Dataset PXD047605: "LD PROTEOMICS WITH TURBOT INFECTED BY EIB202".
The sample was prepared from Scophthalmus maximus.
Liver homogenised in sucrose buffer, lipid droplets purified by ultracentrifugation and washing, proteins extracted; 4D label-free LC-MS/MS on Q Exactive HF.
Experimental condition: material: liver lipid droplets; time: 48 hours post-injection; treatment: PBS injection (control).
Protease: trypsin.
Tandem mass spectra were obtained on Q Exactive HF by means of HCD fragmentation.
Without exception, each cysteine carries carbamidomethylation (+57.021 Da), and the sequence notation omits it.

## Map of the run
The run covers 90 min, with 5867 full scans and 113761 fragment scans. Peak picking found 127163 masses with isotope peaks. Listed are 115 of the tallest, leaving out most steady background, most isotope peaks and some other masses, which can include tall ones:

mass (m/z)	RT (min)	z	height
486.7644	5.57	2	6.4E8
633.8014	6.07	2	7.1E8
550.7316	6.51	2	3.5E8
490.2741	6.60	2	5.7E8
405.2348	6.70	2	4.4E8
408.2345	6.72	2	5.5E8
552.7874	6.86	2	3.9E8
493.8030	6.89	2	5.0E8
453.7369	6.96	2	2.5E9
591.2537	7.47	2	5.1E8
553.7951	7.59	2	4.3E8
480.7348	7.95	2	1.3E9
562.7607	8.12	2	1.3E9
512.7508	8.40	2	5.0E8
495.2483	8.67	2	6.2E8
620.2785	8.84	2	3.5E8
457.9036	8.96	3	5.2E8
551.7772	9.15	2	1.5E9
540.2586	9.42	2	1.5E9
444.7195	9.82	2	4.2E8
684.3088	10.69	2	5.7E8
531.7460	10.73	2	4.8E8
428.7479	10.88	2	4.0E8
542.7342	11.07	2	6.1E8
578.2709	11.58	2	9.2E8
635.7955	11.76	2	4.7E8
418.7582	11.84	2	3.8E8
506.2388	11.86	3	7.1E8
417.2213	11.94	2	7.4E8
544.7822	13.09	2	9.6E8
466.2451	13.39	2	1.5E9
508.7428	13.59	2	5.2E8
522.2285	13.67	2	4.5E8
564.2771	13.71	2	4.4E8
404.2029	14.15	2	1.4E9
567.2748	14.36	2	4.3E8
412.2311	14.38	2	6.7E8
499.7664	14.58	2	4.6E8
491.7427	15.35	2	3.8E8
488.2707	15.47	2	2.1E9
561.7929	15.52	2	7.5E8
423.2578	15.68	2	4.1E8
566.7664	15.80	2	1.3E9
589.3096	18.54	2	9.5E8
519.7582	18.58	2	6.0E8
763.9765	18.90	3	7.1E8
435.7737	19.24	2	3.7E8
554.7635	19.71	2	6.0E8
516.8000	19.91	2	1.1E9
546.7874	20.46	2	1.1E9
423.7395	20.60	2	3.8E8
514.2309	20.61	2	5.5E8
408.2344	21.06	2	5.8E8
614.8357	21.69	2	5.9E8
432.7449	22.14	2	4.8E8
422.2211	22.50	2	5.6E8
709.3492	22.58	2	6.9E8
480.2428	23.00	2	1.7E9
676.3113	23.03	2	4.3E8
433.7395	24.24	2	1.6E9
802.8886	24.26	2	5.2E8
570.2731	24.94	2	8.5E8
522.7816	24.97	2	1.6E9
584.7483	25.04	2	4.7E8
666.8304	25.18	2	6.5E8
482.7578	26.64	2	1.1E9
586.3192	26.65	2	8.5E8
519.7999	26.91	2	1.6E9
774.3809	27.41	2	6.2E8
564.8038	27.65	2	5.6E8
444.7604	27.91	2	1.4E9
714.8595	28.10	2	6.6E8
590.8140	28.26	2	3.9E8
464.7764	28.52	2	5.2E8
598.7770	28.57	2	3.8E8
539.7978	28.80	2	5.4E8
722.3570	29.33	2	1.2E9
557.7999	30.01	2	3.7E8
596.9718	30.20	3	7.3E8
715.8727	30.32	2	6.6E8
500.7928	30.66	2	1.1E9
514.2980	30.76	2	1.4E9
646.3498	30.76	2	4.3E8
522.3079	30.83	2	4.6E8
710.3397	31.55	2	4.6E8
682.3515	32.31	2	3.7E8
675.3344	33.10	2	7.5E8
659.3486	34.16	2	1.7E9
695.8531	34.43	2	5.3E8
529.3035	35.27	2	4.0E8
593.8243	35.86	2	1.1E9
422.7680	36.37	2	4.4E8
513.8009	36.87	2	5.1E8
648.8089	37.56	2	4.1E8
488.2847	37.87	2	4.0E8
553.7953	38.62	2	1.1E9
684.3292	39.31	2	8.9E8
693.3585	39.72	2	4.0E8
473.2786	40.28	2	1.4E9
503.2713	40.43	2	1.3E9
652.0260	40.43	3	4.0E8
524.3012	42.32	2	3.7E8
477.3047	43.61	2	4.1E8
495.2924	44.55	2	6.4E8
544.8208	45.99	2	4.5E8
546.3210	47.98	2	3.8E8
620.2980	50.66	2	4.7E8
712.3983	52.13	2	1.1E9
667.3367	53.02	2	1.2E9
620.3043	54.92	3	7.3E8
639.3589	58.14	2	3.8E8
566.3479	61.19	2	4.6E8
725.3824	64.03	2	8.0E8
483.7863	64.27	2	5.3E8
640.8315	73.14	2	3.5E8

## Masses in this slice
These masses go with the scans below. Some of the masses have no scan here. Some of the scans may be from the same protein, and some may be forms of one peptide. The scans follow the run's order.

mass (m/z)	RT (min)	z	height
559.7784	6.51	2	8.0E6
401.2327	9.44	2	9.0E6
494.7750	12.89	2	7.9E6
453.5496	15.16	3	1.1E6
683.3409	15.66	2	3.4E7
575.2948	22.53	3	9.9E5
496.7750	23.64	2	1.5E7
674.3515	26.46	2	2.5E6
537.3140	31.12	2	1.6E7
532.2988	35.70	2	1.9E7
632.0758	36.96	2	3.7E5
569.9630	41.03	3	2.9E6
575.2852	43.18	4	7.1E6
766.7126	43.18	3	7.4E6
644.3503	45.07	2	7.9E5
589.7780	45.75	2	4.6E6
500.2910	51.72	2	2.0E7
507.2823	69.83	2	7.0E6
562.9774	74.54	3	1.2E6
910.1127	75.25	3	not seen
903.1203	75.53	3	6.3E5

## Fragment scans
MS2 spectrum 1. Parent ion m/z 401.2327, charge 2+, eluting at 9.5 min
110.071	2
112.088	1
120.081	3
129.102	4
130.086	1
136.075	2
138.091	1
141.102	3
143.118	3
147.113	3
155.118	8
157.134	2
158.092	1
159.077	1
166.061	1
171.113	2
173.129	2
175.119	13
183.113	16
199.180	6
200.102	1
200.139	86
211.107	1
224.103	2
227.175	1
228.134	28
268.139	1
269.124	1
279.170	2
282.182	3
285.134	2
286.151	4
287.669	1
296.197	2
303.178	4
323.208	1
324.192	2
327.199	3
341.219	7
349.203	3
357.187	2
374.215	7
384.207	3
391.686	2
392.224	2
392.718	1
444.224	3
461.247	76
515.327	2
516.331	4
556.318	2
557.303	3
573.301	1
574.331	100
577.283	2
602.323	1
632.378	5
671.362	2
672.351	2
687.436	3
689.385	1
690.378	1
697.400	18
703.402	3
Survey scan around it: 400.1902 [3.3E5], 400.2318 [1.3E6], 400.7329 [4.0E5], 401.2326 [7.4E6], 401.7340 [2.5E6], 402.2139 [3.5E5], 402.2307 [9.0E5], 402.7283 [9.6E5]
Best candidate: NLISAQR (0.98)
Peak identities: 175.119 y1; 303.178 y2; 374.215 y3; 461.247 y4; 574.331 y5; 287.669 y5++; 228.134 b2; 341.219 b3; 158.092 y1-NH3; 286.151 y2-NH3; 357.187 y3-NH3; 444.224 y4-NH3; 556.318 y5-H2O; 557.303 y5-NH3; 211.107 b2-NH3; 323.208 b3-H2O; 324.192 b3-NH3; 200.139 a2; 392.224 precursor-H2O++; 392.718 precursor-NH3++; 159.077 int. SA; 199.180 int. LI-CO; 200.102 int. AQ; 227.175 int. LI; 112.088 imm R-NH3

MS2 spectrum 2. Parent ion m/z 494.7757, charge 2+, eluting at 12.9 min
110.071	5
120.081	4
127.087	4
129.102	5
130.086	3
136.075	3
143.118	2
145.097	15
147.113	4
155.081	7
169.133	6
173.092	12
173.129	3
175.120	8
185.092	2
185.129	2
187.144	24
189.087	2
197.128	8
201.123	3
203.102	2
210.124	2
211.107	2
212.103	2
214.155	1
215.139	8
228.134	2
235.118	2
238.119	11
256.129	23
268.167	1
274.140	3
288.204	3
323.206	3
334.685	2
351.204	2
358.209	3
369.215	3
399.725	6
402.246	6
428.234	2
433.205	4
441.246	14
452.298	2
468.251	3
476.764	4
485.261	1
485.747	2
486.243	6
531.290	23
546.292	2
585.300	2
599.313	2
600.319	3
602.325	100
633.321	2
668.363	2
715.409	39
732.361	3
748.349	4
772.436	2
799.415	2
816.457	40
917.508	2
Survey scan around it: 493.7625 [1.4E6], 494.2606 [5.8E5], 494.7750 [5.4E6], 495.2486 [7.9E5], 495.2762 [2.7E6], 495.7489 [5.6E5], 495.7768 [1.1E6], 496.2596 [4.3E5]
Best candidate: ATTIAENIR (0.99)
Peak identities: 175.120 y1; 288.204 y2; 402.246 y3; 531.290 y4; 602.325 y5; 715.409 y6; 358.209 y6++; 816.457 y7; 917.508 y8; 173.092 b2; 274.140 b3; 585.300 y5-NH3; 399.725 y7-H2O++; 155.081 b2-H2O; 256.129 b3-H2O; 369.215 b4-H2O; 145.097 a2; 185.092 int. TT-H2O; 185.129 int. IA; 187.144 int. TI-CO; 197.128 int. TI-H2O; 203.102 int. TT; 215.139 int. TI; 228.134 int. NI

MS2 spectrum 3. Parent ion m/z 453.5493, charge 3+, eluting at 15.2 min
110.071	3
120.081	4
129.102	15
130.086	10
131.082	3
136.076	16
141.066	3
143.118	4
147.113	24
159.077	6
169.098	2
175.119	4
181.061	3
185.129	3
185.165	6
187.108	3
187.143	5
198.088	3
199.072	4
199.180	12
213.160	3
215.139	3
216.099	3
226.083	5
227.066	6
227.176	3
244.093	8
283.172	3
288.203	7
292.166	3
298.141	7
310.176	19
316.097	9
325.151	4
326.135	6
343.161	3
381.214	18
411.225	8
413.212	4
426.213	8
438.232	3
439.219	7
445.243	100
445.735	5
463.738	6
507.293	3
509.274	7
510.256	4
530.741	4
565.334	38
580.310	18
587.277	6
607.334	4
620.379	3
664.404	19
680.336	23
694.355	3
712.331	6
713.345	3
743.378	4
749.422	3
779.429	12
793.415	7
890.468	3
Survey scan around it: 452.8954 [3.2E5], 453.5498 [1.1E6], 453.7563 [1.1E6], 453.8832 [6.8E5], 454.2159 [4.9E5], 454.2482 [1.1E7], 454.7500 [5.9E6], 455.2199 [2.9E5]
Best candidate: EGM(+15.99)VTLDGHDIR (0.90)
Peak identities: 175.119 y1; 288.203 y2; 712.331 y6; 413.212 y7++; 463.738 y8++; 316.097 b3-H2O; 159.077 a2; 110.071 imm H
Likely co-fragmented peptide: QDVIAAYK, charge 2, m/z 454.25; its peaks: 147.113 y1; 244.093 b2; 310.176 y2; 343.161 b3; 381.214 y3; 565.334 y5; 664.404 y6; 779.429 y7

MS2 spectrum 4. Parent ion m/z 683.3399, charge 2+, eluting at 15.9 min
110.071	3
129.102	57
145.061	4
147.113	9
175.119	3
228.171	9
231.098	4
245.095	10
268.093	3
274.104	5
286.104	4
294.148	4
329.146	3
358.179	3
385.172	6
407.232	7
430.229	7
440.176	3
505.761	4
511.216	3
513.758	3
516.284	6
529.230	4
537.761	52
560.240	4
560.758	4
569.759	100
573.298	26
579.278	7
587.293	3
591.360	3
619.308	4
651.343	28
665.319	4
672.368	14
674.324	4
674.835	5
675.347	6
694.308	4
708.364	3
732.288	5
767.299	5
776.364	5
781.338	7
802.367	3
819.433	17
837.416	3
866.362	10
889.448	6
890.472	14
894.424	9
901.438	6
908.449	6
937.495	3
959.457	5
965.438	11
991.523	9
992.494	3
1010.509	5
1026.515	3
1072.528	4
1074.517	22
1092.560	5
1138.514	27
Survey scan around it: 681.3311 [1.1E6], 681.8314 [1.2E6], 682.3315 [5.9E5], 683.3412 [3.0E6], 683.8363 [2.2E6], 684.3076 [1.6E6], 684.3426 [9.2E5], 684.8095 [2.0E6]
Best candidate: SGETTAFVGPSGAGK (0.99)
Peak identities: 147.113 y1; 516.284 y6; 573.298 y7; 672.368 y8; 819.433 y9; 890.472 y10; 991.523 y11; 1092.560 y12; 145.061 b2; 274.104 b3; 694.308 b7; 129.102 y1-H2O; 529.230 b6-H2O; 674.324 precursor-H2O++

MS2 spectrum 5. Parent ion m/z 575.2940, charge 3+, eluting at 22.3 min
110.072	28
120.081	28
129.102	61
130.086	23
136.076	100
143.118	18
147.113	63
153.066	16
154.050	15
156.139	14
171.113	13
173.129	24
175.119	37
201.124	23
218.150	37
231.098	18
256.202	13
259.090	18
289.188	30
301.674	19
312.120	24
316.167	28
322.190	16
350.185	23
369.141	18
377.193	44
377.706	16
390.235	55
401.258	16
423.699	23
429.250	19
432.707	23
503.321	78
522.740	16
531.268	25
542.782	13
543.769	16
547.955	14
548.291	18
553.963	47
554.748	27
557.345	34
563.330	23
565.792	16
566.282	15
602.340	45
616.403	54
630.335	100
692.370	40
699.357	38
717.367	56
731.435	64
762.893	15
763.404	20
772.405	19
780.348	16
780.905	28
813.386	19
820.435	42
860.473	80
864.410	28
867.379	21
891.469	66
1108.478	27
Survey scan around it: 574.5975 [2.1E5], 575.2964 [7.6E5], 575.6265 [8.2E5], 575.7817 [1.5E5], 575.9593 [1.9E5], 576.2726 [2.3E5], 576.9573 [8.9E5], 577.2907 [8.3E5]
Best candidate: YGRPGVSM(+15.99)EDIITAAK (0.99)
Peak identities: 147.113 y1; 218.150 y2; 289.188 y3; 390.235 y4; 503.321 y5; 616.403 y6; 731.435 y7; 860.473 y8; 780.905 y15++; 377.193 b3; 531.268 b5; 630.335 b6; 717.367 b7; 864.410 b8; 432.707 b8++; 1108.478 b10; 554.748 b10++; 129.102 y1-H2O; 130.086 y1-NH3; 201.124 y2-NH3; 772.405 y15-NH3++; 699.357 b7-H2O; 350.185 b7-H2O++; 423.699 b8-H2O++; 602.340 a6; 553.963 precursor-CH4SO+++; 136.076 imm Y

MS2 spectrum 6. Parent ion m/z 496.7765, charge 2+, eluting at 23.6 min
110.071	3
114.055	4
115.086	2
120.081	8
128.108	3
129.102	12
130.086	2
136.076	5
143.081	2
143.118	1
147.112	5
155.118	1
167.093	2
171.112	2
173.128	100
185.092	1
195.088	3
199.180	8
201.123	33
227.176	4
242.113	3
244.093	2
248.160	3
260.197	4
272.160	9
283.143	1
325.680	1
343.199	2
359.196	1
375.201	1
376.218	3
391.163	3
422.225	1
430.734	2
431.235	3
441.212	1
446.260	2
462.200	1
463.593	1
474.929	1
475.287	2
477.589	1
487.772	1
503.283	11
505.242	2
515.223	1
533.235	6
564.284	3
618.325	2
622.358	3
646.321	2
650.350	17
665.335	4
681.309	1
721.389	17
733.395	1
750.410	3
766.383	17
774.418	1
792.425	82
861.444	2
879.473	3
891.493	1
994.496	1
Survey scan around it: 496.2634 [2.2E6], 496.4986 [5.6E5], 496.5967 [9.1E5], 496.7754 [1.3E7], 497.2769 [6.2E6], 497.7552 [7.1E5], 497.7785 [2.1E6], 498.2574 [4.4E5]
Best candidate: TVAAFGGEIK (0.99)
Peak identities: 147.112 y1; 260.197 y2; 446.260 y4; 503.283 y5; 650.350 y6; 325.680 y6++; 721.389 y7; 792.425 y8; 891.493 y9; 201.123 b2; 272.160 b3; 343.199 b4; 129.102 y1-H2O; 130.086 y1-NH3; 774.418 y8-H2O; 173.128 a2; 487.772 precursor-H2O++; 115.086 int. AA-CO; 143.081 int. AA; 143.118 int. VA-CO; 171.112 int. VA; 244.093 int. GGE; 391.163 int. FGGE; 120.081 imm F

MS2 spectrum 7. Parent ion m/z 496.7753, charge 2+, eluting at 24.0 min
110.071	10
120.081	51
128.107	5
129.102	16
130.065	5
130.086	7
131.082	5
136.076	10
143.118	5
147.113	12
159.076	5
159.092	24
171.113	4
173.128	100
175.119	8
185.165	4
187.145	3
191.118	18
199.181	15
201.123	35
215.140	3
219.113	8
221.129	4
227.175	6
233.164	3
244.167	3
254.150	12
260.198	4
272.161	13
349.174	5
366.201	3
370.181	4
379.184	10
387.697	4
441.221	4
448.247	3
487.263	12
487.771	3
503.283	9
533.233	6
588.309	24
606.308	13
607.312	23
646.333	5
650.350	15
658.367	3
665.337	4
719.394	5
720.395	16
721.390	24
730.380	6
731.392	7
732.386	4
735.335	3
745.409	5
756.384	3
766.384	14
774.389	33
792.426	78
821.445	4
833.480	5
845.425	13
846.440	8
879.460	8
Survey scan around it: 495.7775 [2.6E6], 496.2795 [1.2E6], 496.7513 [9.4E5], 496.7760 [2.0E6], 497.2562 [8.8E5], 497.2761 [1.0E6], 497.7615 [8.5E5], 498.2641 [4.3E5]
Same precursor as scan 6 and at about the same time. Recurring here: scan 6's b2, b3, y1, y2, y5, y6, y7 and y8.
Best candidate: TVAAFGGEIK (0.99)
Peak identities: 147.113 y1; 260.198 y2; 503.283 y5; 650.350 y6; 721.390 y7; 792.426 y8; 201.123 b2; 272.161 b3; 846.440 b9; 129.102 y1-H2O; 130.086 y1-NH3; 254.150 b3-H2O; 173.128 a2; 244.167 a3; 487.771 precursor-H2O++; 143.118 int. VA-CO; 171.113 int. VA; 191.118 int. AF-CO; 219.113 int. AF; 120.081 imm F

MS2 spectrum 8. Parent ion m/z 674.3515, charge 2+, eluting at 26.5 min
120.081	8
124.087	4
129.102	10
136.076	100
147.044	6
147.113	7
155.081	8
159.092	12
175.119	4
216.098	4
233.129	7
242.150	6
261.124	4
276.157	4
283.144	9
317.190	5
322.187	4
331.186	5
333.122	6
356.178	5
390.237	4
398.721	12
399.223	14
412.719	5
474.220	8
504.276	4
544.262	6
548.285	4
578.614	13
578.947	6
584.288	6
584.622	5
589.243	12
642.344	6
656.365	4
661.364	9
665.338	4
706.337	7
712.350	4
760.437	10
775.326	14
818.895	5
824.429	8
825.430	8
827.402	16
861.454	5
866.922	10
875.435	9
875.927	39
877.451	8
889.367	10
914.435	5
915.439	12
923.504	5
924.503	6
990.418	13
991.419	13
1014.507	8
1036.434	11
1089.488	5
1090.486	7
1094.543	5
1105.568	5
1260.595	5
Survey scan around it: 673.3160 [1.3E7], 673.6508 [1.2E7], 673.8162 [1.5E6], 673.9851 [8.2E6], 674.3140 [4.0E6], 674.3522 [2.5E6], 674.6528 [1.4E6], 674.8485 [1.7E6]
Best candidate: PGVSM(+15.99)EDIITAAK (0.30)
Peak identities: 147.113 y1; 390.237 y4; 1094.543 y10; 155.081 b2; 129.102 y1-H2O; 642.344 precursor-CH4SO++; 665.338 precursor-H2O++

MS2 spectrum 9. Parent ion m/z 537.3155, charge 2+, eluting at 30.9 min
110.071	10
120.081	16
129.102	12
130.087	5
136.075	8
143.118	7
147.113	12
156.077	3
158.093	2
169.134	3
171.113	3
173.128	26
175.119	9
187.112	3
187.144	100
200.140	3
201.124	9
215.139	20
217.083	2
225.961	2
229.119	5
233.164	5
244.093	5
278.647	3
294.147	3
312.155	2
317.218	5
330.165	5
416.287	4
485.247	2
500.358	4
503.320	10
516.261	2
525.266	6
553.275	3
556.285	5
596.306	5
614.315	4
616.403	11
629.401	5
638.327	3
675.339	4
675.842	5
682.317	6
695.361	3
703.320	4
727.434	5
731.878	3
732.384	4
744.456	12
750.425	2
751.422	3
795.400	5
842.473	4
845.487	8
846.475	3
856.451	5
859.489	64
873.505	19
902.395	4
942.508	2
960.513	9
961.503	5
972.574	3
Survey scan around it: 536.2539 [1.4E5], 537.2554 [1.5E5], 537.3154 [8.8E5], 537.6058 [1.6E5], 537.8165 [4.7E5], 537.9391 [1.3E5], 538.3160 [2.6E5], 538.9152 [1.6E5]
Best candidate: TLDQLSVAVK (0.99)
Peak identities: 147.113 y1; 317.218 y3; 416.287 y4; 503.320 y5; 616.403 y6; 744.456 y7; 859.489 y8; 972.574 y9; 215.139 b2; 330.165 b3; 129.102 y1-H2O; 130.087 y1-NH3; 727.434 y7-NH3; 312.155 b3-H2O; 187.144 a2; 143.118 int. VA-CO; 171.113 int. VA; 173.128 int. LS-CO; 201.124 int. LS; 229.119 int. LD; 244.093 int. DQ

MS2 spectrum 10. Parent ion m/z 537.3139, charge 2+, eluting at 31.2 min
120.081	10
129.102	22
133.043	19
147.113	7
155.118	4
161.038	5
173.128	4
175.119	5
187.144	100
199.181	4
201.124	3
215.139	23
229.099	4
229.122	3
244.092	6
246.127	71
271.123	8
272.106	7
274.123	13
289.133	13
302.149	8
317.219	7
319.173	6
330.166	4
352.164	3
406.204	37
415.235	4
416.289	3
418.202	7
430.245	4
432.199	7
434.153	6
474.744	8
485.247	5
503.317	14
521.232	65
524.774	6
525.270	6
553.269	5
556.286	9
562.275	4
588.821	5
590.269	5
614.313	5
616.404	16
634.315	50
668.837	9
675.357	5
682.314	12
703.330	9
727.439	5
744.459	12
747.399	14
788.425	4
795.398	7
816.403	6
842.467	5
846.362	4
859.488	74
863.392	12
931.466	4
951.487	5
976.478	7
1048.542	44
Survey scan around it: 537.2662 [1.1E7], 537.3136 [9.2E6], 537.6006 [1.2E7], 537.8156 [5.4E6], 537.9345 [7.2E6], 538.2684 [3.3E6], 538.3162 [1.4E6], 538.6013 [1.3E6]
The same precursor as scan 9 and at about the same time. The peaks in common include scan 9's b3, y1, y3, y4, y5, y6, y7 and y8.
Best candidate: TLDQLSVAVK (0.99)
Peak identities: 147.113 y1; 317.219 y3; 416.289 y4; 503.317 y5; 616.404 y6; 744.459 y7; 859.488 y8; 430.245 y8++; 215.139 b2; 330.166 b3; 129.102 y1-H2O; 727.439 y7-NH3; 842.467 y8-NH3; 187.144 a2
Likely co-fragmented peptide: CICKPGFLLDSSGR, charge 3, m/z 537.27; its peaks: 175.119 y1; 274.123 b2; 319.173 y3; 406.204 y4; 434.153 b3; 521.232 y5; 634.315 y6; 747.399 y7; 863.392 b7; 951.487 y9; 976.478 b8; 1048.542 y10

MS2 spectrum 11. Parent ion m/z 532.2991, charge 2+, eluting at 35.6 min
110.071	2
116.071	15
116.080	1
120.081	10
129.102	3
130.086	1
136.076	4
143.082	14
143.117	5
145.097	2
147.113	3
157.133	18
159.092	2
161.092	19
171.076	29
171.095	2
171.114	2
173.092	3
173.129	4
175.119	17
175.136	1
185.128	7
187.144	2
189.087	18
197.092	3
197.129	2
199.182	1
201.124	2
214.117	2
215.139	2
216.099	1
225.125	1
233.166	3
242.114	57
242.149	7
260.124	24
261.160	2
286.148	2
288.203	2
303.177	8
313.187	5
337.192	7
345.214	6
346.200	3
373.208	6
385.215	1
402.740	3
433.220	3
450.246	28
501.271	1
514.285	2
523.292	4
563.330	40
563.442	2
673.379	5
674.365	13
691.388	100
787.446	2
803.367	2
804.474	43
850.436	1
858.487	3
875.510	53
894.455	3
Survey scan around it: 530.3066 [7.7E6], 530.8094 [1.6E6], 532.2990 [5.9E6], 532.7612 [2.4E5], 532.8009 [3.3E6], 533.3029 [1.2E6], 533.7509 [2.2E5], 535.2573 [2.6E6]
Best candidate: STAIQLFQR (0.99)
Peak identities: 175.119 y1; 303.177 y2; 450.246 y3; 563.330 y4; 691.388 y5; 346.200 y5++; 804.474 y6; 402.740 y6++; 875.510 y7; 189.087 b2; 260.124 b3; 373.208 b4; 501.271 b5; 286.148 y2-NH3; 433.220 y3-NH3; 674.365 y5-NH3; 787.446 y6-NH3; 858.487 y7-NH3; 171.076 b2-H2O; 242.114 b3-H2O; 161.092 a2; 345.214 a4; 523.292 precursor-H2O++; 145.097 int. TA-CO; 157.133 int. AI-CO; 173.092 int. TA; 185.128 int. AI; 233.166 int. LF-CO; 242.149 int. IQ; 261.160 int. LF; 313.187 int. AIQ; 120.081 imm F

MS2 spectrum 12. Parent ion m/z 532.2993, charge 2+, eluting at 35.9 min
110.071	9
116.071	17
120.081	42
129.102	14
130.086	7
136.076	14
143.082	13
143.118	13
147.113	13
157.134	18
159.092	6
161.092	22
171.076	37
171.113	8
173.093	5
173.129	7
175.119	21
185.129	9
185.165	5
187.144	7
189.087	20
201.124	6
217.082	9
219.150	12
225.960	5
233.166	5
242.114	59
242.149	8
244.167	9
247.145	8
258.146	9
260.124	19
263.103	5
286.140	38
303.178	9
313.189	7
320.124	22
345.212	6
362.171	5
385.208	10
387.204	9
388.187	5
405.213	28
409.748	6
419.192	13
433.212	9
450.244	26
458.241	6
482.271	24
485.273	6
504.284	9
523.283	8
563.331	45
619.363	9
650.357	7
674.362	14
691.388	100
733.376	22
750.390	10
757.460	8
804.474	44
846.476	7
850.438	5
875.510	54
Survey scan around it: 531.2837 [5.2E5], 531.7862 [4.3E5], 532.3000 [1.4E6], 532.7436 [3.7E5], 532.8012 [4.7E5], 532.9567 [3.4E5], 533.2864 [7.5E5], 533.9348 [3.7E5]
The same precursor as scan 11 and at about the same time. Shared peaks include scan 11's b3, y1, y2, y3, y4, y5, y6 and y7.
Best candidate: STAIQLFQR (0.99)
Peak identities: 175.119 y1; 303.178 y2; 450.244 y3; 563.331 y4; 691.388 y5; 804.474 y6; 875.510 y7; 189.087 b2; 260.124 b3; 674.362 y5-NH3; 171.076 b2-H2O; 242.114 b3-H2O; 161.092 a2; 157.134 int. AI-CO; 173.093 int. TA; 185.129 int. AI; 242.149 int. IQ; 313.189 int. AIQ; 120.081 imm F

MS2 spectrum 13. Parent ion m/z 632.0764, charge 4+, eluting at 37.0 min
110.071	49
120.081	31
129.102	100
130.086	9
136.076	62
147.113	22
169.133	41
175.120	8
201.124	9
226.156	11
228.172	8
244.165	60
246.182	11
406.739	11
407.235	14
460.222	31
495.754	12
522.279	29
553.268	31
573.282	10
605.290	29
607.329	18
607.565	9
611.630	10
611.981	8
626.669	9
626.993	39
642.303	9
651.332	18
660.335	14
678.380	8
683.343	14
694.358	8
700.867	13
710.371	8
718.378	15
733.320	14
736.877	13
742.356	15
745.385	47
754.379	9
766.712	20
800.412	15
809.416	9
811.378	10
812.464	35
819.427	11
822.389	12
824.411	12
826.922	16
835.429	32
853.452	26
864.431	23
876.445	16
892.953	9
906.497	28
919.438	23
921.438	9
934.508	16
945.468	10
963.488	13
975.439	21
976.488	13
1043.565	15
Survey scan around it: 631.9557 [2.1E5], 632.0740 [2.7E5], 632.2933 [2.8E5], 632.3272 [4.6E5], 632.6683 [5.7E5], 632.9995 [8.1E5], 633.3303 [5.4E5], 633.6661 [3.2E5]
Best candidate: VKGDIEFHNVTFYYPSRPEVK (0.90)
Peak identities: 147.113 y1; 246.182 y2; 812.464 y7; 406.739 y7++; 800.412 y13++; 766.712 y19+++; 809.416 y20+++; 228.172 b2; 694.358 b12++; 129.102 y1-H2O; 130.086 y1-NH3; 110.071 imm H; 120.081 imm F; 136.076 imm Y
Likely co-fragmented peptide: ILHVEGGEVSGTIDDSIR, charge 3, m/z 632.99; its peaks: 175.120 y1; 605.290 y5; 718.378 y6; 819.427 y7; 835.429 b8; 876.445 y8

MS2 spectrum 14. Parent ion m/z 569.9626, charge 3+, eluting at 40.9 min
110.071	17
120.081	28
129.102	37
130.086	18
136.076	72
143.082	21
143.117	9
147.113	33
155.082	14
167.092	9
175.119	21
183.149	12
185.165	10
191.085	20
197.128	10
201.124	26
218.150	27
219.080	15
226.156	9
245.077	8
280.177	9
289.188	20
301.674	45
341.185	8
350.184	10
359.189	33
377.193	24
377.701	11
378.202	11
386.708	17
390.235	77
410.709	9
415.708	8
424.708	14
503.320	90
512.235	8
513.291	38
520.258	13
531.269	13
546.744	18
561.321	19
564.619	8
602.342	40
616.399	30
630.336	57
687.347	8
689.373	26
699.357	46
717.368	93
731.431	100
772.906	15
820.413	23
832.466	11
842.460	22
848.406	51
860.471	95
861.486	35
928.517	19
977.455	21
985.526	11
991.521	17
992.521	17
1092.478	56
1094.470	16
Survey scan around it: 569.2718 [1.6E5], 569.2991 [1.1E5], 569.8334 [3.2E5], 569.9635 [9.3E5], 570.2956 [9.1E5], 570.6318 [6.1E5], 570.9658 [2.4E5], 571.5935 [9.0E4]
Against scan 5, the neutral mass is about 15.99 Da lighter. Recurring here: scan 5's y1, y2, y3, y4, y5, y6, y7 and y8. Moved by the same mass, divided by the ion's charge: scan 5's b8 to 848.406, b8++ to 424.708, b10 to 1092.478, b10++ to 546.744, y15++ to 772.906.
Best candidate: YGRPGVSMEDIITAAK (0.99)
Peak identities: 147.113 y1; 218.150 y2; 289.188 y3; 390.235 y4; 503.320 y5; 616.399 y6; 731.431 y7; 860.471 y8; 991.521 y9; 772.906 y15++; 377.193 b3; 531.269 b5; 630.336 b6; 717.368 b7; 359.189 b7++; 848.406 b8; 424.708 b8++; 977.455 b9; 1092.478 b10; 546.744 b10++; 129.102 y1-H2O; 130.086 y1-NH3; 201.124 y2-NH3; 842.460 y8-H2O; 699.357 b7-H2O; 350.184 b7-H2O++; 415.708 b8-H2O++; 602.342 a6; 689.373 a7; 820.413 a8; 143.082 int. AA; 155.082 int. PG; 191.085 int. SM-CO; 219.080 int. SM; 245.077 int. ED; 341.185 int. PGVS; 136.076 imm Y; 992.521 y9 M+1

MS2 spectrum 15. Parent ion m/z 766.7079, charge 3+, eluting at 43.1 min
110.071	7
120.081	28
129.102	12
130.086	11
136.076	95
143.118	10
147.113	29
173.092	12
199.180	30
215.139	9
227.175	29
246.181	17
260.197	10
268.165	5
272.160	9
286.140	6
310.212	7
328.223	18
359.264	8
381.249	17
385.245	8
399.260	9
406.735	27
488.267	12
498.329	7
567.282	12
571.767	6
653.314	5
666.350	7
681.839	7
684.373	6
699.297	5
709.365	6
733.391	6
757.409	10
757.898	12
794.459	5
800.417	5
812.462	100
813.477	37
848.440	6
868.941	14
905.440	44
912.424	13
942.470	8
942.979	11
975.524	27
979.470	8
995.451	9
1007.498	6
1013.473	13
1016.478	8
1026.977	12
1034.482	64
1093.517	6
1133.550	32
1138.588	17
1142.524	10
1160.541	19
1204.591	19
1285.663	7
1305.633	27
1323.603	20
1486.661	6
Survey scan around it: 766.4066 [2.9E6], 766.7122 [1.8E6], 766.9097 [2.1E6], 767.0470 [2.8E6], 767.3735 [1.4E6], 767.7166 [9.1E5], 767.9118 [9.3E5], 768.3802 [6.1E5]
Compared with scan 13, the neutral mass is about 227.17 Da lighter. The peaks in common include that scan's y1, y2, y7, y7++ and y13++.
Best candidate: GDIEFHNVTFYYPSRPEVK (0.99)
Peak identities: 147.113 y1; 246.181 y2; 812.462 y7; 406.735 y7++; 975.524 y8; 488.267 y8++; 1138.588 y9; 1285.663 y10; 800.417 y13++; 868.941 y14++; 942.470 y15++; 709.365 y17+++; 286.140 b3; 912.424 b8; 1013.473 b9; 1160.541 b10; 1323.603 b11; 1486.661 b12; 1026.977 b17++; 129.102 y1-H2O; 130.086 y1-NH3; 995.451 b9-H2O; 1142.524 b10-H2O; 571.767 b10-H2O++; 110.071 imm H; 120.081 imm F; 136.076 imm Y; 942.979 y15++ M+1
Likely co-fragmented peptide: LLTAVEGDCDVVLK, charge 2, m/z 766.41; its peaks: 227.175 b2; 260.197 y2; 328.223 b3; 359.264 y3; 399.260 b4; 498.329 b5; 733.391 y6; 905.440 y8; 1034.482 y9; 1133.550 y10; 1204.591 y11; 1305.633 y12

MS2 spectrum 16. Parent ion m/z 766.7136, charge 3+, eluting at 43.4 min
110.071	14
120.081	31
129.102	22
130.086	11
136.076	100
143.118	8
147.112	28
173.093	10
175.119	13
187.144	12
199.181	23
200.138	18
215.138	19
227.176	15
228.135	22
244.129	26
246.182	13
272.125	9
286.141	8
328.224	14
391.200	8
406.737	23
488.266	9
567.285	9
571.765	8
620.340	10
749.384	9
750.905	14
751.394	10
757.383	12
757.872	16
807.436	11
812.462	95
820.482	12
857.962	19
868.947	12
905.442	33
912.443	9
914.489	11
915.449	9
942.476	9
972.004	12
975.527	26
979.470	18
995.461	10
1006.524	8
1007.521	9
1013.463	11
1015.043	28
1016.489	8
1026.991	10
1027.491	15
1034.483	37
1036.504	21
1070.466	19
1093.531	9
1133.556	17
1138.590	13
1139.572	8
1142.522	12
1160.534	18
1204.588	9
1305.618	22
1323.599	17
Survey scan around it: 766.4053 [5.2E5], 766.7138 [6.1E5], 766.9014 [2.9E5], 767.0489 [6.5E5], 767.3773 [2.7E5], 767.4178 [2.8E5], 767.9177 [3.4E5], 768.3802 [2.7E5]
The same precursor as scan 15 and at about the same time. Shared peaks include scan 15's y2, y7, y7++, y8, y8++, y9, y14++ and y15++.
Best candidate: GDIEFHNVTFYYPSRPEVK (0.99)
Peak identities: 147.112 y1; 246.182 y2; 812.462 y7; 406.737 y7++; 975.527 y8; 488.266 y8++; 1138.590 y9; 868.947 y14++; 942.476 y15++; 286.141 b3; 1013.463 b9; 1160.534 b10; 1323.599 b11; 129.102 y1-H2O; 130.086 y1-NH3; 995.461 b9-H2O; 1142.522 b10-H2O; 571.765 b10-H2O++; 567.285 int. PSRPE; 110.071 imm H; 120.081 imm F; 136.076 imm Y
Likely co-fragmented peptide: LLTAVEGDCDVVLK, charge 2, m/z 766.41; its peaks: 227.176 b2; 328.224 b3; 905.442 y8; 1034.483 y9; 1133.556 y10; 1204.588 y11

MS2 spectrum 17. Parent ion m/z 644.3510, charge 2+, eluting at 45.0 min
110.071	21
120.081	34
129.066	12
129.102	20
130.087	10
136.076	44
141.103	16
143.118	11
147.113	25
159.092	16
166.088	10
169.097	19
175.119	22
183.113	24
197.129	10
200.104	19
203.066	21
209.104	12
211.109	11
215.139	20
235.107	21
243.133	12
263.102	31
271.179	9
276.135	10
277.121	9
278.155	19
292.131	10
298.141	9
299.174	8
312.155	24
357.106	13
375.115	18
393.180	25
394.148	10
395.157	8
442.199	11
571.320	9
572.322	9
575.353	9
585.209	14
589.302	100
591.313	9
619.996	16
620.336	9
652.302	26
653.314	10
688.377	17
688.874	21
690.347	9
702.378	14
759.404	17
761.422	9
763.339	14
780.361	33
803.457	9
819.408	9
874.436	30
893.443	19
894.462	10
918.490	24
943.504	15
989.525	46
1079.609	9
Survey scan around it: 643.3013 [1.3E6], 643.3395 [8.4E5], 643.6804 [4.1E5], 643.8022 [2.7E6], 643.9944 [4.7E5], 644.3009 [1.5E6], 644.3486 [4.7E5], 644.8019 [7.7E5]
Best candidate: AGAVADEVLSSIR (0.90)
Peak identities: 175.119 y1; 575.353 y5; 803.457 y7; 918.490 y8; 989.525 y9; 129.066 b2; 200.104 b3; 299.174 b4; 271.179 y2-NH3; 571.320 y11-H2O++

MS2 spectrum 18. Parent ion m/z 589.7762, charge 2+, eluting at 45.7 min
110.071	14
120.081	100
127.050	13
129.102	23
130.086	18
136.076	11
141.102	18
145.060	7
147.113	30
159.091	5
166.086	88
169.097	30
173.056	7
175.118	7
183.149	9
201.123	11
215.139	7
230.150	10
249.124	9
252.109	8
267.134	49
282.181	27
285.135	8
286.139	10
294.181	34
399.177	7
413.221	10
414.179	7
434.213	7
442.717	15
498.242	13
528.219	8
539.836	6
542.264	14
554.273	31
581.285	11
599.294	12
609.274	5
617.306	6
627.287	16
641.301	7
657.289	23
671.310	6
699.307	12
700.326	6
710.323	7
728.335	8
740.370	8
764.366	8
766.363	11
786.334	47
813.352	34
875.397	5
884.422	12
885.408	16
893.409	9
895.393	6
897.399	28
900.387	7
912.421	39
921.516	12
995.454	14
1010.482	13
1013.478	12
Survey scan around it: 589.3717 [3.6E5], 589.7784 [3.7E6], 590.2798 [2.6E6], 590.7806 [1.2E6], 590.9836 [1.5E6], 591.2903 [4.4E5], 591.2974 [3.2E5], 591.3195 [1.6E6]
Compared with scan 15, the neutral mass is about 1119.56 Da lighter. The peaks in common include that scan's b3, b8 and b9.
Best candidate: GDIEFHNVTF (0.99)
Peak identities: 166.086 y1; 267.134 y2; 617.306 y5; 764.366 y6; 893.409 y7; 173.056 b2; 286.139 b3; 699.307 b6; 813.352 b7; 912.421 b8; 1013.478 b9; 249.124 y2-H2O; 599.294 y5-H2O; 875.397 y7-H2O; 895.393 b8-NH3; 995.454 b9-H2O; 498.242 b9-H2O++; 145.060 a2; 671.310 a6; 884.422 a8; 201.123 int. VT; 252.109 int. HN; 285.135 int. FH; 399.177 int. FHN; 414.179 int. EFH; 528.219 int. EFHN; 110.071 imm H; 120.081 imm F

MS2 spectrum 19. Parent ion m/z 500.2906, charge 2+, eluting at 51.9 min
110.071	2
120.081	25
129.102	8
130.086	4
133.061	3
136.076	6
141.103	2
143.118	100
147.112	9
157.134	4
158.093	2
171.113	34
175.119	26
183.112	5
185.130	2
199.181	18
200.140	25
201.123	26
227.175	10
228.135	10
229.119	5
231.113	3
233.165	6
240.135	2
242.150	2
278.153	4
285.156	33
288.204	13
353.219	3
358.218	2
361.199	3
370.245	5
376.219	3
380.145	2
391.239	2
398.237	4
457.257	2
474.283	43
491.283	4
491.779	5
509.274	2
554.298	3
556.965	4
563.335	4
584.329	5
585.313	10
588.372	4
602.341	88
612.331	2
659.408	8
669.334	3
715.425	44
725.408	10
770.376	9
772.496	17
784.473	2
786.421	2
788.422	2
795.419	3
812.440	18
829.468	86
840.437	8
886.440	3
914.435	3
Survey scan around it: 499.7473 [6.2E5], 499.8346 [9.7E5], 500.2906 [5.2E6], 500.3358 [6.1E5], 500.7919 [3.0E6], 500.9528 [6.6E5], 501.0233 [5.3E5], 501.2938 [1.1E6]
Best candidate: GLNIQWLR (0.99)
Peak identities: 175.119 y1; 288.204 y2; 474.283 y3; 602.341 y4; 715.425 y5; 358.218 y5++; 829.468 y6; 171.113 b2; 285.156 b3; 398.237 b4; 158.093 y1-NH3; 457.257 y3-NH3; 584.329 y4-H2O; 585.313 y4-NH3; 812.440 y6-NH3; 509.274 b5-NH3; 143.118 a2; 370.245 a4; 491.283 precursor-H2O++; 491.779 precursor-NH3++; 200.140 int. LN-CO; 228.135 int. LN; 242.150 int. IQ
Likely co-fragmented peptide: LLLALVQTK, charge 2, m/z 499.83; its peaks: 147.112 y1; 227.175 b2; 376.219 y3; 588.372 y5; 659.408 y6; 772.496 y7

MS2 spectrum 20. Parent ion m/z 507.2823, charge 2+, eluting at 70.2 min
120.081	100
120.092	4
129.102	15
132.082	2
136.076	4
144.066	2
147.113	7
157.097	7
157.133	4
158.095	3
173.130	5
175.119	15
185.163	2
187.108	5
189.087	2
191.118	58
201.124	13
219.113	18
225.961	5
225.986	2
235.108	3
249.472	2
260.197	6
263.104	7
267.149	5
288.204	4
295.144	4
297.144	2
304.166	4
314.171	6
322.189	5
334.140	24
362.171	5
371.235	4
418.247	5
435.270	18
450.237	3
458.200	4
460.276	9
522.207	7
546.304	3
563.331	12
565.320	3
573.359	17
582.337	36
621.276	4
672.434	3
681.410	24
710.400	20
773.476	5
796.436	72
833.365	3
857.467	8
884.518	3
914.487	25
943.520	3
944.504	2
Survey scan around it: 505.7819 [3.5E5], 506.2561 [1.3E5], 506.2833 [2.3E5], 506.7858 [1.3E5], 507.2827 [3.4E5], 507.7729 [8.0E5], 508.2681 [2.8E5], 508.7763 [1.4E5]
Best candidate: VGFFQLFR (0.99)
Peak identities: 175.119 y1; 322.189 y2; 435.270 y3; 563.331 y4; 710.400 y5; 857.467 y6; 914.487 y7; 157.097 b2; 304.166 b3; 158.095 y1-NH3; 418.247 y3-NH3; 546.304 y4-NH3; 129.102 a2; 120.081 imm F
Likely co-fragmented peptide: GVM(+15.99)M(+15.99)AVETVIAELK, charge 3, m/z 508.27; its peaks: 147.113 y1; 260.197 y2; 460.276 y4; 522.207 b5; 573.359 y5; 621.276 b6; 672.434 y6; 773.476 y7

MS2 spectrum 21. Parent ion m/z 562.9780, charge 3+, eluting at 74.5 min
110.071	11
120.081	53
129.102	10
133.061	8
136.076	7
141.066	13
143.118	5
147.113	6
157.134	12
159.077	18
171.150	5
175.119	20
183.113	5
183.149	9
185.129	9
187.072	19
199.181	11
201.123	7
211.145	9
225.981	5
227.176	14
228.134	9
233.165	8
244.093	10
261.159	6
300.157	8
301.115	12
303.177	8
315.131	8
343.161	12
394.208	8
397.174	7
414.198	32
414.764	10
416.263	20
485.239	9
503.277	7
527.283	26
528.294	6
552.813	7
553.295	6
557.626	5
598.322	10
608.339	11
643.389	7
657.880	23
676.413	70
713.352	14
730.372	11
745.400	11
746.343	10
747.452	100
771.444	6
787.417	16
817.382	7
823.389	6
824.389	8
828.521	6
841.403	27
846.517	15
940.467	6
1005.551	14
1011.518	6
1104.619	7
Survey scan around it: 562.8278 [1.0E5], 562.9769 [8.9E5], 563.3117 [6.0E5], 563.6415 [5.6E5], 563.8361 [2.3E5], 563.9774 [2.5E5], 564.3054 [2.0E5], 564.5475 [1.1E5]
Best candidate: INDAIADQVAIFLQR (0.99)
Peak identities: 175.119 y1; 303.177 y2; 416.263 y3; 676.413 y5; 747.452 y6; 846.517 y7; 787.417 y14++; 228.134 b2; 343.161 b3; 414.198 b4; 527.283 b5; 598.322 b6; 713.352 b7; 841.403 b8; 940.467 b9; 1011.518 b10; 397.174 b4-NH3; 823.389 b8-H2O; 824.389 b8-NH3; 157.134 int. AI-CO; 159.077 int. DA-CO; 185.129 int. AI; 187.072 int. DA; 233.165 int. IF-CO; 244.093 int. DQ; 261.159 int. IF; 300.157 int. DAI; 301.115 int. NDA; 315.131 int. ADQ; 120.081 imm F

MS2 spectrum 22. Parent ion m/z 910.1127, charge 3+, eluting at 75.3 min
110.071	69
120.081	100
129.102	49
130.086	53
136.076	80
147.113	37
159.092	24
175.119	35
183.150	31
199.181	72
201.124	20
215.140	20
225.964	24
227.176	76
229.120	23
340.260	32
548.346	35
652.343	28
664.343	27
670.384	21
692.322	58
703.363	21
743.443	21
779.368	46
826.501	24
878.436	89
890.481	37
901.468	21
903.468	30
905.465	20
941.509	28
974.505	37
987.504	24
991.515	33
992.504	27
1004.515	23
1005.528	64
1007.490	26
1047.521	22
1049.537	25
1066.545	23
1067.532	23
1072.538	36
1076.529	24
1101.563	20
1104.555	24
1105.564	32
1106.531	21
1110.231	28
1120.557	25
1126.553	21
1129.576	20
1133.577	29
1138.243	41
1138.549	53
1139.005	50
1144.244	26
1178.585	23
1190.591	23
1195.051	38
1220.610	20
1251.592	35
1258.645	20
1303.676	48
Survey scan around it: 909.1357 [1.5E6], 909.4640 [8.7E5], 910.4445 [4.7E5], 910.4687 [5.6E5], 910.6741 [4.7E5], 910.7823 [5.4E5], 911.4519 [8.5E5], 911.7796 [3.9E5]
Best candidate: ILLLDM(+15.99)ATSALDNESEATVQEALDK + a sodium ion in place of a proton (+21.982 Da) (site open) (0.40)
Peak identities: 147.113 y1; 703.363 y6; 1190.591 y11; 1251.592 y23++; 227.176 b2; 340.260 b3; 129.102 y1-H2O; 130.086 y1-NH3; 199.181 a2

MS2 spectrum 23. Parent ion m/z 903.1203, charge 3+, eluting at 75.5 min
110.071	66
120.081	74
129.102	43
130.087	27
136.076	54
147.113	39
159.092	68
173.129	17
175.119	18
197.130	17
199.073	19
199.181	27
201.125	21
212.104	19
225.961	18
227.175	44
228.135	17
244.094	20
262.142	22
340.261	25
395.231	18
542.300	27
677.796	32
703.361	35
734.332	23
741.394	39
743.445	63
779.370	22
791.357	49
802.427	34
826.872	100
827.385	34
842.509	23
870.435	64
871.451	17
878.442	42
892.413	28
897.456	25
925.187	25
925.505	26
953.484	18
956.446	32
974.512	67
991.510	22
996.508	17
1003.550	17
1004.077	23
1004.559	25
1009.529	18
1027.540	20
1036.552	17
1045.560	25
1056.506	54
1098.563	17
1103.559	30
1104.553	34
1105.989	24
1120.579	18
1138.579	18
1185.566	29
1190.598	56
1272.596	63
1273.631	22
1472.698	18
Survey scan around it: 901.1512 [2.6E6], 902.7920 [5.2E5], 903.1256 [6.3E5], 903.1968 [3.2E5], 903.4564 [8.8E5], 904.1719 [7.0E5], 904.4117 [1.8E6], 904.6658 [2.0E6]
Best candidate: ILLLDM(+15.99)ATSALDNESEATVQEALDK isolated at M+1 (0.90)
Peak identities: 147.113 y1; 262.142 y2; 703.361 y6; 802.427 y7; 1103.559 y10; 1190.598 y11; 227.175 b2; 340.261 b3; 974.512 b9; 1045.560 b10; 129.102 y1-H2O; 130.087 y1-NH3; 1027.540 b10-H2O; 199.181 a2; 1104.553 y10 M+1

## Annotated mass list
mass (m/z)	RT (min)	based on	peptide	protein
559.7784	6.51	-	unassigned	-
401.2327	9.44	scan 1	NLISAQR	Bile salt export pump (A0A2U9AV86)
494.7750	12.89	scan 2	ATTIAENIR	Bile salt export pump (A0A2U9AV86)
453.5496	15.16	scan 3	EGM(+15.99)VTLDGHDIR	Bile salt export pump (A0A2U9AV86)
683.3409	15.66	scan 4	SGETTAFVGPSGAGK	Bile salt export pump (A0A2U9AV86)
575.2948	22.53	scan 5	YGRPGVSM(+15.99)EDIITAAK	Bile salt export pump (A0A2U9AV86)
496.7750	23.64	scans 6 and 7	TVAAFGGEIK	Bile salt export pump (A0A2U9AV86)
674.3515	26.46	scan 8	PGVSM(+15.99)EDIITAAK (only a guess)	Bile salt export pump (A0A2U9AV86), if the peptide is right
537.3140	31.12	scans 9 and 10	TLDQLSVAVK	Bile salt export pump (A0A2U9AV86)
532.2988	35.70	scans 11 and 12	STAIQLFQR	Bile salt export pump (A0A2U9AV86)
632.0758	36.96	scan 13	VKGDIEFHNVTFYYPSRPEVK	Bile salt export pump (A0A2U9AV86)
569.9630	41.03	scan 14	YGRPGVSMEDIITAAK	Bile salt export pump (A0A2U9AV86)
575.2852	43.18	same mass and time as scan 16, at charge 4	GDIEFHNVTFYYPSRPEVK	Bile salt export pump (A0A2U9AV86)
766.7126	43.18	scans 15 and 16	GDIEFHNVTFYYPSRPEVK	Bile salt export pump (A0A2U9AV86)
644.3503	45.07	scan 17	AGAVADEVLSSIR	Bile salt export pump (A0A2U9AV86)
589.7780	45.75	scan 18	GDIEFHNVTF	Bile salt export pump (A0A2U9AV86)
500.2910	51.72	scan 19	GLNIQWLR	Bile salt export pump (A0A2U9AV86)
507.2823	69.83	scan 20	VGFFQLFR	Bile salt export pump (A0A2U9AV86)
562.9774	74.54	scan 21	INDAIADQVAIFLQR	Bile salt export pump (A0A2U9AV86)
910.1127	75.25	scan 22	ILLLDM(+15.99)ATSALDNESEATVQEALDK with a sodium ion in place of a proton (+21.982 Da); the site is not settled (only a guess)	Bile salt export pump (A0A2U9AV86), if the peptide is right
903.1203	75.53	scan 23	ILLLDM(+15.99)ATSALDNESEATVQEALDK isolated at M+1	Bile salt export pump (A0A2U9AV86)

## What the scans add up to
- Scans 1, 2, 3, 4, 5, 6, 7, 9, 10, 11, 12, 13, 14, 15, 16, 17, 18, 19, 20, 21 and 23: 16 peptides of Bile salt export pump (LOC118310594, A0A2U9AV86). These scans cover residues 55-62, 236-250, 304-326, 334-340, 443-497, 503-522, 536-560 and 606-630 of its 1357 residues. Scans 8 and 22 may belong here too.